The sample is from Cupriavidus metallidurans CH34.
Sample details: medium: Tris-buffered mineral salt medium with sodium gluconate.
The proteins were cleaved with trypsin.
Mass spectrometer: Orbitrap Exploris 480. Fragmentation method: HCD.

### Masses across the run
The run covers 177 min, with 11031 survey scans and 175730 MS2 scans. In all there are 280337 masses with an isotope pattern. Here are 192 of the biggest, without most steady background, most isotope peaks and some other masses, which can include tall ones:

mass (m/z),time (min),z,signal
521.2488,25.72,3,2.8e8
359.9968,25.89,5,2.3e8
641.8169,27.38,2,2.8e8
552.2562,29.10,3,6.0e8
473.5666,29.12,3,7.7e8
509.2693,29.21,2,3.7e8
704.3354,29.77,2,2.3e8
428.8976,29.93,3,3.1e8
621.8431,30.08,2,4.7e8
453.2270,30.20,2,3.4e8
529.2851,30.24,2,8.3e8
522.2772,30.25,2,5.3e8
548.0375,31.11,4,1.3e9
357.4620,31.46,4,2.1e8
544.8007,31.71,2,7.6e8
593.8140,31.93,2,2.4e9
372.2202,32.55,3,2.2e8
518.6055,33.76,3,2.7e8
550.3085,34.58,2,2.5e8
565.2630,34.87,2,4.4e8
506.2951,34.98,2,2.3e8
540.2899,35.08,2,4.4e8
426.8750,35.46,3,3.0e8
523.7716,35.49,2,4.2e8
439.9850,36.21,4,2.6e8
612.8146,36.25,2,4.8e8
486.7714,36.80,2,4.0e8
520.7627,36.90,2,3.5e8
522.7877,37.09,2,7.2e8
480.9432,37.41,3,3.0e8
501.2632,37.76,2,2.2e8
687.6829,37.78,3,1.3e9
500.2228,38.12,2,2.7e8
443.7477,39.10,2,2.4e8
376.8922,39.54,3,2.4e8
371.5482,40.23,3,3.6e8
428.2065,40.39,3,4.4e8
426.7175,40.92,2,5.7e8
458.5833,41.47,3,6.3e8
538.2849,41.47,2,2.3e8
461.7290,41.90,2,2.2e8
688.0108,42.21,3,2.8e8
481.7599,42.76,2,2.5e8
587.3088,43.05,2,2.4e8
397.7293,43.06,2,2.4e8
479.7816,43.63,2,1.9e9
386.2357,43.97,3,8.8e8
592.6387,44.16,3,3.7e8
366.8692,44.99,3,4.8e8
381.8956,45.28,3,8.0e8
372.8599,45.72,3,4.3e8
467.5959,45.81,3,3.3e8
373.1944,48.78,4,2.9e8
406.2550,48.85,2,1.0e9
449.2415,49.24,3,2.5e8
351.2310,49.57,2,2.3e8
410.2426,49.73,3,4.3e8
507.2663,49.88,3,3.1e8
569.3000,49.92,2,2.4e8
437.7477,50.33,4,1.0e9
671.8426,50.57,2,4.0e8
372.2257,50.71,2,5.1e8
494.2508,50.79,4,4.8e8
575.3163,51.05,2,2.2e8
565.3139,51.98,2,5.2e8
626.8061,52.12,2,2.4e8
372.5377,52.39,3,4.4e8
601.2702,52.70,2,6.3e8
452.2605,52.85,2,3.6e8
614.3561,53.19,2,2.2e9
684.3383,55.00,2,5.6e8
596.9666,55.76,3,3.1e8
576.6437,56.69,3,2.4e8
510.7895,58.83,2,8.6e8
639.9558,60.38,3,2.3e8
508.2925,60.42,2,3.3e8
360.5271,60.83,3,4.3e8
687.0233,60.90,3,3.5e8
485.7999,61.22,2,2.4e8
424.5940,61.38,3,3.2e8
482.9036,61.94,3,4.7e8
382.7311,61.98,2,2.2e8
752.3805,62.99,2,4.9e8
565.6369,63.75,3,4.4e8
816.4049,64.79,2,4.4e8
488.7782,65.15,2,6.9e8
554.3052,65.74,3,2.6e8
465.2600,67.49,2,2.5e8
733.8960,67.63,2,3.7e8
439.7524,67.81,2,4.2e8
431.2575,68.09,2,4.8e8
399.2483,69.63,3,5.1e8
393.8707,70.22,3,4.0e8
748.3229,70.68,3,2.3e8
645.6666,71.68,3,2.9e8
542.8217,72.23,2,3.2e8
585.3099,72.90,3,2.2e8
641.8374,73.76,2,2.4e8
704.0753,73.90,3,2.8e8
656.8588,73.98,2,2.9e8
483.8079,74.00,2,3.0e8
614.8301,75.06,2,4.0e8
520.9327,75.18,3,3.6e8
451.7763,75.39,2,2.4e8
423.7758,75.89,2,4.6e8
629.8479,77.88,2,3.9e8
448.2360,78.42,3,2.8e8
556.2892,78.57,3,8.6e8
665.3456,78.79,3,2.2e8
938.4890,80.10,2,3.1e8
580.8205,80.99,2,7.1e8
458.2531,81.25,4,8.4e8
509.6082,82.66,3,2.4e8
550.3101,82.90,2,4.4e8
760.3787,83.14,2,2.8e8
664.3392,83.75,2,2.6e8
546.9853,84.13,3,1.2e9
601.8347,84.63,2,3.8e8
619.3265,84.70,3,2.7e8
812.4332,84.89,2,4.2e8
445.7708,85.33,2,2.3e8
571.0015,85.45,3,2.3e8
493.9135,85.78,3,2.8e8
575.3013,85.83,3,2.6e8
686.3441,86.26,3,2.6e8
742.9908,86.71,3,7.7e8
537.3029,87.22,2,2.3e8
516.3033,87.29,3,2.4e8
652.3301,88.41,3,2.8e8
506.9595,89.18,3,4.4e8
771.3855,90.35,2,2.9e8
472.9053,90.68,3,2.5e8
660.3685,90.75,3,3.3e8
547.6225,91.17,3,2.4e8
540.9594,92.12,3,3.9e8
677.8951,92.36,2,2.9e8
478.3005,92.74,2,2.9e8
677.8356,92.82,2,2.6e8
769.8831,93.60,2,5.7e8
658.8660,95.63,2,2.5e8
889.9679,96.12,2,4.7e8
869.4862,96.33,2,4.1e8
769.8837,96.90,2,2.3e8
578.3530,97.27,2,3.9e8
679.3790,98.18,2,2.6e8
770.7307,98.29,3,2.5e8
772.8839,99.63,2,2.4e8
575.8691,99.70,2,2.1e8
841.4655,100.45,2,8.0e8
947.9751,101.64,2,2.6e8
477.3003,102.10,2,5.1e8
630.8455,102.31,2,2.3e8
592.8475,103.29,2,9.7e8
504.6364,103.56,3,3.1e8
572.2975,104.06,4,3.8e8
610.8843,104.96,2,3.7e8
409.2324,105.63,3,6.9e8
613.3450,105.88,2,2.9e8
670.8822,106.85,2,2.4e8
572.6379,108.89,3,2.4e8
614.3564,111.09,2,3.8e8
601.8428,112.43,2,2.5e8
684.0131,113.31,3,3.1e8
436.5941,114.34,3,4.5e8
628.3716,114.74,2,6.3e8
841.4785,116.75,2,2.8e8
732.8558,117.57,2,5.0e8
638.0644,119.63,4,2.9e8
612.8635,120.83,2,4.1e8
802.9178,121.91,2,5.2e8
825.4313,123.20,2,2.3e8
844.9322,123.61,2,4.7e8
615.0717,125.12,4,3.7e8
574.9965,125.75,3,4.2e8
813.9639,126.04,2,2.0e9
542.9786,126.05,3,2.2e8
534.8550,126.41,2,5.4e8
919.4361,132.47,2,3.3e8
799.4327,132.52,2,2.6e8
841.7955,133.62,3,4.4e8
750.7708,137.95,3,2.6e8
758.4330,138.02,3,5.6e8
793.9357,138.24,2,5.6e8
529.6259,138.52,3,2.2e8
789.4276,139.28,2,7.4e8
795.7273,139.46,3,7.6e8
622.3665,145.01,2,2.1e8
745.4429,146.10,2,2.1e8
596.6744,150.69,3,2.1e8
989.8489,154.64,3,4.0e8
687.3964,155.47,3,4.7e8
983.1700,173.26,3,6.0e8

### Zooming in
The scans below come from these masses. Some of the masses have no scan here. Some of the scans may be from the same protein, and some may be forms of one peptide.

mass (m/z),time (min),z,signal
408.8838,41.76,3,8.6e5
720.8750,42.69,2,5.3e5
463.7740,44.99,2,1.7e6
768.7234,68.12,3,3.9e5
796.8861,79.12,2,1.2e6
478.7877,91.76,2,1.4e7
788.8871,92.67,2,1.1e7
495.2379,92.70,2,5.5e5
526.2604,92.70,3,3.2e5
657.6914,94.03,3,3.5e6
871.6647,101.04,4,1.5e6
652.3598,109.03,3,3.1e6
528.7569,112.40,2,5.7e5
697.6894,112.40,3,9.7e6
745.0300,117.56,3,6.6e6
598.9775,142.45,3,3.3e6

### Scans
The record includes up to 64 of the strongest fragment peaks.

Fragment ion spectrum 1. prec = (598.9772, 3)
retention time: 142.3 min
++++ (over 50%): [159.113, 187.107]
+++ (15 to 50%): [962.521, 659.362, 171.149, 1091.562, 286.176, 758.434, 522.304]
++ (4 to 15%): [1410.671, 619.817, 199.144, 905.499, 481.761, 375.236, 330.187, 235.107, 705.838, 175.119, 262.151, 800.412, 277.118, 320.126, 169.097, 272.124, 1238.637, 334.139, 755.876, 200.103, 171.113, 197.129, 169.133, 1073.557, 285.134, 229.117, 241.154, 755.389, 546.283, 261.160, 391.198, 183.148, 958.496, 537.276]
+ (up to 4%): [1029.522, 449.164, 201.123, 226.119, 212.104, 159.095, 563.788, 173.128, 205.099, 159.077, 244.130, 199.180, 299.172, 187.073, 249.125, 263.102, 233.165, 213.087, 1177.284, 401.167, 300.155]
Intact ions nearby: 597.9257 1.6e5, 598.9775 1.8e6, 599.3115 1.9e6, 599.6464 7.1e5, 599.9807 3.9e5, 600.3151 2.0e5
Fragment matches:
  175.119 y1
  262.151 y2
  375.236 y3
  522.304 y4
  659.362 y5
  330.187 y5²⁺
  758.434 y6
  905.499 y7
  962.521 y8
  481.761 y8²⁺
  1091.562 y9
  546.283 y9²⁺
  1238.637 y10
  619.817 y10²⁺
  1410.671 y12
  705.838 y12²⁺
  755.389 y13²⁺
  187.107 b2
  286.176 b3
  1073.557 y9-H2O
  537.276 y9-H2O²⁺
  169.097 b2-H2O
  159.113 a2
  159.077 int. EG-CO
  171.149 int. VV-CO
  173.128 int. LS-CO
  187.073 int. EG
  199.144 int. VV
  201.123 int. LS
  205.099 int. GF
  233.165 int. FL-CO
  235.107 int. DF-CO
  249.125 int. FE-CO
  261.160 int. FL
  263.102 int. DF
  272.124 int. VGD
  277.118 int. FE
  285.134 int. HF
  320.126 int. GDF
  334.139 int. FEG
  449.164 int. GDFE
Candidate sequences:
1) SVVVGDFEGFVHFLSR (0.99)
Protein: Outer membrane protein assembly factor BamB (yfgL, Q1LLJ4)

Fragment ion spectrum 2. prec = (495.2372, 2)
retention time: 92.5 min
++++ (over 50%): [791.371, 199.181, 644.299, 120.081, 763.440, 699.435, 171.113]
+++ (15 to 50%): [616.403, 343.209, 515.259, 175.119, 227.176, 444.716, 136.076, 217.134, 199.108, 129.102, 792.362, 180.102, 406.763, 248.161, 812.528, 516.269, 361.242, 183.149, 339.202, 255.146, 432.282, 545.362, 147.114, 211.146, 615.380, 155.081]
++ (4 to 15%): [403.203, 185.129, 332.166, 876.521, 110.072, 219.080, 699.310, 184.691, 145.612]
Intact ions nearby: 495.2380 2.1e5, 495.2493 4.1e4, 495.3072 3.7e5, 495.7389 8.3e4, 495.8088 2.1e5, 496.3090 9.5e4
Fragment matches:
  175.119 y1
  343.209 y3
  515.259 y5
  644.299 y6
  791.371 y7
  444.716 y8²⁺
  199.108 b2
  255.146 y2-NH3
  171.113 a2
  120.081 Imm-F
Candidate sequences:
1) TPFEGDAPR (0.99)
Protein: Methyltransferase (Rmet_4140, Q1LFR9)

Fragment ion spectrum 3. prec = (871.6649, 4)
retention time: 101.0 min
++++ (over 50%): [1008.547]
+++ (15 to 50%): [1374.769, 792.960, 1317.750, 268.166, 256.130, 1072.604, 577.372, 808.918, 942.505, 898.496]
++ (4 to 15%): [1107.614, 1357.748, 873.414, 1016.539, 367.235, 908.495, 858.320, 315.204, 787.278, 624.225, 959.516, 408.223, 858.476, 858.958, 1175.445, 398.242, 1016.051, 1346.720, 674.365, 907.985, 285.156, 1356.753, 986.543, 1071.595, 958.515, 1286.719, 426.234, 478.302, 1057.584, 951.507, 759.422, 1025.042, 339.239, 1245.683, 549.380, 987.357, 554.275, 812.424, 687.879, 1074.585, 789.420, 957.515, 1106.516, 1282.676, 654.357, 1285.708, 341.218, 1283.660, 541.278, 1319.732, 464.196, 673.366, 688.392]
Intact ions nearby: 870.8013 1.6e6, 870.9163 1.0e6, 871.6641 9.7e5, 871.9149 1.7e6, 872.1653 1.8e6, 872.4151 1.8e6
Fragment matches:
  464.196 y3
  624.225 y4
  787.278 y5
  858.320 y6
  987.357 y7
  1175.445 y9
  898.496 b8
  654.357 b12²⁺
  808.918 b15²⁺
  907.985 b17²⁺
  951.507 b18²⁺
  1025.042 b19²⁺
  1346.720 b13-H2O
  674.365 b13-NH3²⁺
  942.505 b18-H2O²⁺
  1016.051 b19-H2O²⁺
  1016.539 b19-NH3²⁺
Candidate sequences:
1) LREVIATDPALQGHDVVSFPYSTEAYC(+57.02)C(+57.02)ER (0.90)
Protein: Methyltransferase (Rmet_4140, Q1LFR9)

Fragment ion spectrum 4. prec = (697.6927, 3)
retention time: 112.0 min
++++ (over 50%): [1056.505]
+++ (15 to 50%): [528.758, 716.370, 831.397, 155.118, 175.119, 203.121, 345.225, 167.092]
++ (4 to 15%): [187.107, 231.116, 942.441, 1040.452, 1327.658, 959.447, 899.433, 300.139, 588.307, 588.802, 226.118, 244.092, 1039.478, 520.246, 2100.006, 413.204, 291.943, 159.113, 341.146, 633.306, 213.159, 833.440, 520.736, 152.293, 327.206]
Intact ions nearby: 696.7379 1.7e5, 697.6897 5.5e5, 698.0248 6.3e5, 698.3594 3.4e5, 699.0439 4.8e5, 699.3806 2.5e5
Fragment matches:
  175.119 y1
  345.225 y3
  588.307 y5
  716.370 y6
  831.397 y7
  959.447 y8
  1056.505 y9
  528.758 y9²⁺
  1327.658 y12
  231.116 b2
  942.441 y8-NH3
  1039.478 y9-NH3
  520.246 y9-NH3²⁺
  300.139 b3-H2O
  633.306 b6-H2O
  203.121 a2
  159.113 int. SV-CO
  187.107 int. SV
  226.118 int. PQ
  244.092 int. QD
  341.146 int. PQD
Candidate sequences:
1) VMSVSFIASLPQDQQDAVR (0.99)
Protein: Methyltransferase (Rmet_4140, Q1LFR9)

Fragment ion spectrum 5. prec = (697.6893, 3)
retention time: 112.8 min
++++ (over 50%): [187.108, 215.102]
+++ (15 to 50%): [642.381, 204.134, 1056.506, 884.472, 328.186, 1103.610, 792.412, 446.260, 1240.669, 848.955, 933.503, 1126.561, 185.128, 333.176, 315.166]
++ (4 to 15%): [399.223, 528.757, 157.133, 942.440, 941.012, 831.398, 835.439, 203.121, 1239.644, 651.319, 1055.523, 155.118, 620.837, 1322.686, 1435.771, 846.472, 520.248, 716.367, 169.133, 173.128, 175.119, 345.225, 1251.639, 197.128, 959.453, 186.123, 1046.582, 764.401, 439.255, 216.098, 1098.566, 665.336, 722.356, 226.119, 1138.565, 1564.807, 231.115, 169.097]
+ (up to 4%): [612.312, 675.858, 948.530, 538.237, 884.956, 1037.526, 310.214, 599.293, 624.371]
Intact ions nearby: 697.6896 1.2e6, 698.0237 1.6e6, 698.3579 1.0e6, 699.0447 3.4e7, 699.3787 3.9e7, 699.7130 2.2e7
The same precursor as scan 4. Recurring here: that scan's b2, y1, y3, y6, y7, y8, y9 and y9²⁺.
Fragment matches:
  175.119 y1
  345.225 y3
  716.367 y6
  831.398 y7
  959.453 y8
  1056.506 y9
  528.757 y9²⁺
  231.115 b2
  651.319 b6
  764.401 b7
  835.439 b8
  520.248 y9-NH3²⁺
  203.121 a2
Candidate sequences:
1) VMSVSFIASLPQDQQDAVR (0.99)
Protein: Methyltransferase (Rmet_4140, Q1LFR9)

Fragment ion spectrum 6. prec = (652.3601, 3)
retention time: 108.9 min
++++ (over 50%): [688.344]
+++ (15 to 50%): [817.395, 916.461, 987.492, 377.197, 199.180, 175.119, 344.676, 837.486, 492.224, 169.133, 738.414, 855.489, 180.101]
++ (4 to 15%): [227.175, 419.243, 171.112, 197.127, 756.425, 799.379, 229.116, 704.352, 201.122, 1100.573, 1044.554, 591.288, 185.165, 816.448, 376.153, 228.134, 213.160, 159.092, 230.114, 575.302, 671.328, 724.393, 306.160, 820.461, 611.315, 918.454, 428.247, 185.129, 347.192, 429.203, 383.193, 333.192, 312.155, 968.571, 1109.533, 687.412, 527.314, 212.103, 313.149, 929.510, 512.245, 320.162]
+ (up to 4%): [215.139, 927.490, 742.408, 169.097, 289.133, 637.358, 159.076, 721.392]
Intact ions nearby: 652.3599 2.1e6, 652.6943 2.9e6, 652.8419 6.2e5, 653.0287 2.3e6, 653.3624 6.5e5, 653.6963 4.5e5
Fragment matches:
  175.119 y1
  306.160 y2
  377.197 y3
  492.224 y4
  591.288 y5
  688.344 y6
  344.676 y6²⁺
  817.395 y7
  916.461 y8
  987.492 y9
  1100.573 y10
  227.175 b2
  527.314 b5
  756.425 b8
  855.489 b9
  968.571 b10
  289.133 y2-NH3
  671.328 y6-NH3
  799.379 y7-H2O
  637.358 b7-H2O
  738.414 b8-H2O
  837.486 b9-H2O
  199.180 a2
  159.076 int. TG
  169.133 int. PV-CO
  171.112 int. AV
  185.129 int. LA
  185.165 int. VI-CO
  197.127 int. PV
  201.122 int. TV
  212.103 int. QT-H2O
  213.160 int. VI
  229.116 int. VE
  230.114 int. QT
  312.155 int. PVD
  383.193 int. PVDA
Candidate sequences:
1) LLAQTGATVIAVEPVDAMR (0.99)
Protein: Methyltransferase (Rmet_4140, Q1LFR9)

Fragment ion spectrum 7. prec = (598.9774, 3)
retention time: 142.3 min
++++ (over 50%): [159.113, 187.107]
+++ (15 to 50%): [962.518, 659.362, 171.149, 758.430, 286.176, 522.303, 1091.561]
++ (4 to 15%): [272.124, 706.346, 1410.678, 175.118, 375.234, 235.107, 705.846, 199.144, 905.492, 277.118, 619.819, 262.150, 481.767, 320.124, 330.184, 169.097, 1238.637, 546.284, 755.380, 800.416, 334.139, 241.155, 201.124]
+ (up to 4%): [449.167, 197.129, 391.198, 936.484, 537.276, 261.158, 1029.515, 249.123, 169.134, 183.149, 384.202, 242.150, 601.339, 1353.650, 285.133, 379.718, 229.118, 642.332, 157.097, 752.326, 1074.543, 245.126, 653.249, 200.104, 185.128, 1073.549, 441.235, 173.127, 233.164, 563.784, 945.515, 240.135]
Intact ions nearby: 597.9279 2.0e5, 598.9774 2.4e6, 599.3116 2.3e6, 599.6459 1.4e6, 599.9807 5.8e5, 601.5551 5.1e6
The same precursor as scan 1 and at about the same time. Shared peaks include that scan's y8²⁺, y9, y9²⁺, y10, y10²⁺, y12, y12²⁺ and y13²⁺.
Fragment matches:
  175.118 y1
  262.150 y2
  375.234 y3
  522.303 y4
  659.362 y5
  330.184 y5²⁺
  758.430 y6
  379.718 y6²⁺
  905.492 y7
  962.518 y8
  481.767 y8²⁺
  1091.561 y9
  546.284 y9²⁺
  1238.637 y10
  619.819 y10²⁺
  1353.650 y11
  1410.678 y12
  705.846 y12²⁺
  755.380 y13²⁺
  187.107 b2
  286.176 b3
  245.126 y2-NH3
  642.332 y5-NH3
  1073.549 y9-H2O
  1074.543 y9-NH3
  537.276 y9-H2O²⁺
  169.097 b2-H2O
  159.113 a2
  157.097 int. VG
  171.149 int. VV-CO
  173.127 int. LS-CO
  199.144 int. VV
  201.124 int. LS
  233.164 int. FL-CO
  249.123 int. FE-CO
  261.158 int. FL
  272.124 int. VGD
  277.118 int. FE
  285.133 int. HF
  320.124 int. GDF
  334.139 int. FEG
  384.202 int. FVH
  449.167 int. GDFE
  706.346 y12²⁺ M+1
Candidate sequences:
1) SVVVGDFEGFVHFLSR (0.99)
Protein: Outer membrane protein assembly factor BamB (yfgL, Q1LLJ4)

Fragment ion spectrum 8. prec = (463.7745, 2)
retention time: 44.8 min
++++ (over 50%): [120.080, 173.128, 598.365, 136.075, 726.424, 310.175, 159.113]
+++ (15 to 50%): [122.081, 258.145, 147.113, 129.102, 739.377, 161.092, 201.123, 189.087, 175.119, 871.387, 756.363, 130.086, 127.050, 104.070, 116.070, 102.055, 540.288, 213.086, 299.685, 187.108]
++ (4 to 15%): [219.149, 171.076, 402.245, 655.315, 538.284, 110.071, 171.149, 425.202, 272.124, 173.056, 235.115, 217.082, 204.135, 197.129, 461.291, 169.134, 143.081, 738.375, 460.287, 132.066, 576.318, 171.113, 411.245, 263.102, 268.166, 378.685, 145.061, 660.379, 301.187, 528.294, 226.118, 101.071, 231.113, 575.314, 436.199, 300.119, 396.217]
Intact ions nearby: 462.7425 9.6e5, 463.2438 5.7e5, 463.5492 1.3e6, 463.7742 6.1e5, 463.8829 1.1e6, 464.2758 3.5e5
Fragment matches:
  175.119 y1
  402.245 y4
  598.365 y6
  299.685 y6²⁺
  726.424 y8
  201.123 b2
  258.145 b3
  173.128 a2
  226.118 int. GAP
  268.166 int. APV
Candidate sequences:
1) SLGAPVAVGR (0.99)
Protein: Outer membrane protein assembly factor BamB (yfgL, Q1LLJ4)
Looks chimeric with: GDVVFDTDEHVR/3 at m/z 463.55, with b2 173.056, b3 272.124, y3 411.245, y4 540.288, y5 655.315, y6 756.363, y7 871.387

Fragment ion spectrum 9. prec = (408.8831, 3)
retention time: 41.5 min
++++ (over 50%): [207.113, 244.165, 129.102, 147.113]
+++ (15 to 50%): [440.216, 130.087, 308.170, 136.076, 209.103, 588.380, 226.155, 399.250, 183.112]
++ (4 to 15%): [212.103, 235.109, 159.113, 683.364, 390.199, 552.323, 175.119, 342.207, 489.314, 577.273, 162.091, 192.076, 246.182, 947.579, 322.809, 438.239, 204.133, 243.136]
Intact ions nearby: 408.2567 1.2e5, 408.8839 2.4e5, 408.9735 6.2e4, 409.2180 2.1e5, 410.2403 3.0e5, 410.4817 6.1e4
Fragment matches: no assignments
Candidate sequences: no confident match

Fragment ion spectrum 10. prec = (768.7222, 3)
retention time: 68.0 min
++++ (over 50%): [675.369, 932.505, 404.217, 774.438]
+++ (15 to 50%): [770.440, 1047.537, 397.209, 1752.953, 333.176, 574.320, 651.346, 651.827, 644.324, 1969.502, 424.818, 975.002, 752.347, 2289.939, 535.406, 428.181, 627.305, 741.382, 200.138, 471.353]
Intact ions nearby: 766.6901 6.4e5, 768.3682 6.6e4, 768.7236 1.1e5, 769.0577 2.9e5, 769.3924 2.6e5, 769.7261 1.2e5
Fragment matches:
  333.176 y3
  404.217 y4
  574.320 y6
  675.369 y7
  774.438 y8
  932.505 y10
  1047.537 y11
  651.827 y14²⁺
  200.138 b2
  644.324 b6
  627.305 b6-NH3
  428.181 int. PGTDG
Candidate sequences:
1) AKTDLDLTSGPGTDGTVTAVAGEK (0.90)
Protein: Outer membrane protein assembly factor BamB (yfgL, Q1LLJ4)

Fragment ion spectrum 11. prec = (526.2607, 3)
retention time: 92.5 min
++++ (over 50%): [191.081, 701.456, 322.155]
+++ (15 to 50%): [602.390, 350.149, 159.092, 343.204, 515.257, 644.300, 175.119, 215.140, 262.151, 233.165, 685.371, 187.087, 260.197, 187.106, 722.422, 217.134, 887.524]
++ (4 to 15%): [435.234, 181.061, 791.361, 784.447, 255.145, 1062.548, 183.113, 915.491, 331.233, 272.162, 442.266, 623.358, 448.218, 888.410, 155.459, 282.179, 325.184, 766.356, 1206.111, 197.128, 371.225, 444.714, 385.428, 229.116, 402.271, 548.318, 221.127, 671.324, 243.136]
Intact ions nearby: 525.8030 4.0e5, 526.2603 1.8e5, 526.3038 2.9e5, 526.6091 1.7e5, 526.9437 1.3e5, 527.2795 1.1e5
Relative to scan 2, this peptide measures about 587.30 Da heavier. The two peak together, so the shorter may have broken off the longer in the ion source. Shared peaks include that scan's y1, y3, y5, y6, y7 and y8²⁺.
Fragment matches:
  175.119 y1
  343.204 y3
  515.257 y5
  644.300 y6
  791.361 y7
  888.410 y8
  444.714 y8²⁺
  215.140 b2
  255.145 y2-NH3
  197.128 b2-H2O
Candidate sequences:
1) LTEIMTPFEGDAPR (0.99)
Protein: Methyltransferase (Rmet_4140, Q1LFR9)
Looks chimeric with: YWVTVAALK/2 at m/z 525.80, with y2 260.197, y3 331.233, b2 350.149, y4 402.271, y6 602.390, y7 701.456

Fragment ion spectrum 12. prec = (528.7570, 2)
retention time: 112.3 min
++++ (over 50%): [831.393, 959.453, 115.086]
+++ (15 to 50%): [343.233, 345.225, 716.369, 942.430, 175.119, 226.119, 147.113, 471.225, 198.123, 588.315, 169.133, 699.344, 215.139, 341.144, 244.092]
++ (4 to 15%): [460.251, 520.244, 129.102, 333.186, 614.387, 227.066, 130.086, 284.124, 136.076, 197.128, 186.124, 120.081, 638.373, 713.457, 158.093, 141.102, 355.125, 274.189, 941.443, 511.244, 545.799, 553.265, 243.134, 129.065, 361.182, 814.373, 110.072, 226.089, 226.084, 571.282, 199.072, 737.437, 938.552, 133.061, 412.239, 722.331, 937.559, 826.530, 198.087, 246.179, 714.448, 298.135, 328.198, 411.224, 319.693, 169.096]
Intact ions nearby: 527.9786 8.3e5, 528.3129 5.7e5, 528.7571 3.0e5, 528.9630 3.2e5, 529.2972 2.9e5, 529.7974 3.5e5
Against scan 5, the neutral mass is about 1034.55 Da lighter. The two peak together, so the shorter may have broken off the longer in the ion source. Recurring here: that scan's y1, y3, y6, y7 and y8.
Fragment matches:
  175.119 y1
  274.189 y2
  345.225 y3
  460.251 y4
  588.315 y5
  716.369 y6
  831.393 y7
  959.453 y8
  226.119 b2
  341.144 b3
  158.093 y1-NH3
  328.198 y3-NH3
  571.282 y5-NH3
  699.344 y6-NH3
  814.373 y7-NH3
  941.443 y8-H2O
  942.430 y8-NH3
  471.225 y8-H2O²⁺
  198.123 a2
  520.244 precursor-NH3²⁺
  244.092 int. QD
Candidate sequences:
1) PQDQQDAVR (0.99)
Protein: Methyltransferase (Rmet_4140, Q1LFR9)

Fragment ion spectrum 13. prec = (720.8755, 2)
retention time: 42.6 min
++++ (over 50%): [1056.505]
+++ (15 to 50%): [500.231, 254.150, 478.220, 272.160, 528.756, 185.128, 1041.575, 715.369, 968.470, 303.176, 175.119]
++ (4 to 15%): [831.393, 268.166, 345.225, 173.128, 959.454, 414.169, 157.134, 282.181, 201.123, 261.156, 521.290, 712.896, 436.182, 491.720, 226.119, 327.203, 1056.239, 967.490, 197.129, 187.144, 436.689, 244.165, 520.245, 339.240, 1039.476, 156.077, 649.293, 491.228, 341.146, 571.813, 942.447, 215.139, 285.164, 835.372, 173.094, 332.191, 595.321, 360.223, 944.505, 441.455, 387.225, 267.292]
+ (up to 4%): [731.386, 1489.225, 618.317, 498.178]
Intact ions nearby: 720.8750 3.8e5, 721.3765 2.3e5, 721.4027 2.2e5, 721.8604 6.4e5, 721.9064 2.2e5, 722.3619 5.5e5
Relative to scan 12, this peptide measures about 384.24 Da heavier. Recurring here: that scan's y1, y3, y7 and y8.
Fragment matches:
  175.119 y1
  345.225 y3
  831.393 y7
  959.454 y8
  1056.505 y9
  528.756 y9²⁺
  185.128 b2
  272.160 b3
  1039.476 y9-NH3
  520.245 y9-NH3²⁺
  254.150 b3-H2O
  157.134 a2
  244.165 a3
  173.128 int. SL-CO
  201.123 int. SL
  226.119 int. PQ
  341.146 int. PQD
Candidate sequences:
1) IASLPQDQQDAVR (0.99)
Protein: Methyltransferase (Rmet_4140, Q1LFR9)

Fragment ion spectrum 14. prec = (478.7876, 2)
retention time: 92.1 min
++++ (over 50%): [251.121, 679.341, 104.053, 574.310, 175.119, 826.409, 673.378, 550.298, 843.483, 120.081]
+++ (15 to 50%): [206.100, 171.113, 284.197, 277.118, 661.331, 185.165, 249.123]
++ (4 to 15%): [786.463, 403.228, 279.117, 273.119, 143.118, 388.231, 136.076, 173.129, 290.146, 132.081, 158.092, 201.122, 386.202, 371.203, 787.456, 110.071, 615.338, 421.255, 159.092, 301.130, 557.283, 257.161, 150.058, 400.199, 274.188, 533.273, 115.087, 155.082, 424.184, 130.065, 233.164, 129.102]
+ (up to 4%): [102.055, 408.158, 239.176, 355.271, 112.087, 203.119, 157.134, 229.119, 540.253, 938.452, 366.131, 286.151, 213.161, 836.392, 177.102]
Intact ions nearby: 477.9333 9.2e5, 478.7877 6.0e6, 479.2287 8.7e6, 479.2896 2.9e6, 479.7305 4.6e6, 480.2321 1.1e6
Fragment matches:
  175.119 y1
  274.188 y2
  388.231 y3
  574.310 y4
  673.378 y5
  786.463 y6
  843.483 y7
  171.113 b2
  284.197 b3
  158.092 y1-NH3
  257.161 y2-NH3
  371.203 y3-NH3
  557.283 y4-NH3
  143.118 a2
  400.199 int. VWN
  112.087 Imm-R-NH3
  159.092 Imm-W
Candidate sequences:
1) LGLVWNVR (0.99)
Protein: Methyltransferase (Rmet_4140, Q1LFR9)
Looks chimeric with: MFEFLDR/2 at m/z 479.23, with b2 279.117, y2 290.146, y3 403.228, b3 408.158, y4 550.298, y5 679.341, y6 826.409

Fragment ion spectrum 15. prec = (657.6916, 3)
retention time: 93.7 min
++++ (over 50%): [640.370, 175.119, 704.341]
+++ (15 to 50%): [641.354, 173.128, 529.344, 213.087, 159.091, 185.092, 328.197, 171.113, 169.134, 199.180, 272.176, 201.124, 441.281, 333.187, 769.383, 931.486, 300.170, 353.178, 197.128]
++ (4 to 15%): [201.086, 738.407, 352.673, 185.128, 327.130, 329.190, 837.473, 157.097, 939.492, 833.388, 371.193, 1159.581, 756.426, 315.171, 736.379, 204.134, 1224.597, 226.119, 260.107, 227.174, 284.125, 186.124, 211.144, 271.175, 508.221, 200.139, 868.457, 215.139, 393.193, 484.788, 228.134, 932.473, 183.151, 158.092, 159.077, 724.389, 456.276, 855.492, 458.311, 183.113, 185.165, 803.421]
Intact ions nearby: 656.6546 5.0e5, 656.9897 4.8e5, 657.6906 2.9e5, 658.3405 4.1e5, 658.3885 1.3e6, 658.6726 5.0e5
Relative to scan 6, this peptide measures about 15.99 Da heavier. Shared peaks include that scan's b2, b8, b9 and y1. Moved by the same mass, divided by the ion's charge: that scan's y3 to 393.193, y4 to 508.221, y6 to 704.341, y6²⁺ to 352.673, y7 to 833.388.
Fragment matches:
  175.119 y1
  393.193 y3
  508.221 y4
  704.341 y6
  352.673 y6²⁺
  833.388 y7
  227.174 b2
  756.426 b8
  855.492 b9
  158.092 y1-NH3
  769.383 y7-CH4SO
  868.457 y8-CH4SO
  939.492 y9-CH4SO
  738.407 b8-H2O
  837.473 b9-H2O
  199.180 a2
Candidate sequences:
1) LLAQTGATVIAVEPVDAM(+15.99)R (0.90)
Protein: Methyltransferase (Rmet_4140, Q1LFR9)

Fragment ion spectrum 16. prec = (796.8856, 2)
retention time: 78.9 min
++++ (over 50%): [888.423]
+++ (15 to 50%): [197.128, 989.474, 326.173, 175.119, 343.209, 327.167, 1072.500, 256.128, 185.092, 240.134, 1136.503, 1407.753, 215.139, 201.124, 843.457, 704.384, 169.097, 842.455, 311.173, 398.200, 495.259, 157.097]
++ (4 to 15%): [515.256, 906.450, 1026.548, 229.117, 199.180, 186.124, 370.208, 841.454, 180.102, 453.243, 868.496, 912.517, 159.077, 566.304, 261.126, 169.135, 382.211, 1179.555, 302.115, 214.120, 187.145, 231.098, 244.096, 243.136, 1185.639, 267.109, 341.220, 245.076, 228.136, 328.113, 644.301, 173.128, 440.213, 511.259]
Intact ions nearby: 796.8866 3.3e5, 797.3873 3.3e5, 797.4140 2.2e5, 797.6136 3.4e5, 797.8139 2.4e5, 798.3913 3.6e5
Relative to scan 11, the neutral mass is about 16.00 Da heavier. The peaks in common include that scan's b2, y1, y3, y5, y6 and y8.
Fragment matches:
  175.119 y1
  343.209 y3
  515.256 y5
  644.301 y6
  888.423 y8
  989.474 y9
  1136.503 y10
  215.139 b2
  1072.500 y10-CH4SO
  197.128 b2-H2O
  326.173 b3-H2O
  187.145 a2
Candidate sequences:
1) LTEIM(+15.99)TPFEGDAPR (0.99)
Protein: Methyltransferase (Rmet_4140, Q1LFR9)

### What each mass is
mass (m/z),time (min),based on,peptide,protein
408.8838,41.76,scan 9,unassigned,-
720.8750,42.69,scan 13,IASLPQDQQDAVR,Methyltransferase (Q1LFR9)
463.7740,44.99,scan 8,SLGAPVAVGR,yfgL
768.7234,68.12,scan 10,AKTDLDLTSGPGTDGTVTAVAGEK,yfgL
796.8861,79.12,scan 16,LTEIM(+15.99)TPFEGDAPR,Methyltransferase (Q1LFR9)
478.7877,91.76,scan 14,LGLVWNVR,Methyltransferase (Q1LFR9)
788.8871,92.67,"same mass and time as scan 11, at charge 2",LTEIMTPFEGDAPR,Methyltransferase (Q1LFR9)
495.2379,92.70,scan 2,TPFEGDAPR,Methyltransferase (Q1LFR9)
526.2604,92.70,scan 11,LTEIMTPFEGDAPR,Methyltransferase (Q1LFR9)
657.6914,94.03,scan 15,LLAQTGATVIAVEPVDAM(+15.99)R,Methyltransferase (Q1LFR9)
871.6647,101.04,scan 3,LREVIATDPALQGHDVVSFPYSTEAYC(+57.02)C(+57.02)ER,Methyltransferase (Q1LFR9)
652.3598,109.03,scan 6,LLAQTGATVIAVEPVDAMR,Methyltransferase (Q1LFR9)
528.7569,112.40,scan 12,PQDQQDAVR,Methyltransferase (Q1LFR9)
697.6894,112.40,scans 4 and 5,VMSVSFIASLPQDQQDAVR,Methyltransferase (Q1LFR9)
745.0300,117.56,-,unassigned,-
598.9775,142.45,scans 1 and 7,SVVVGDFEGFVHFLSR,yfgL

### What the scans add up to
- Scans 1, 7, 8 and 10: 3 peptides of Outer membrane protein assembly factor BamB (yfgL, Q1LLJ4). These scans cover residues 96-119 and 316-341 of its 383 residues.
- Scans 2, 3, 4, 5, 6, 11, 12, 13, 14, 15 and 16: 8 peptides of Methyltransferase (Rmet_4140, Q1LFR9). These scans cover residues 59-77, 135-142, 152-165, 204-222 and 225-254 of its 255 residues.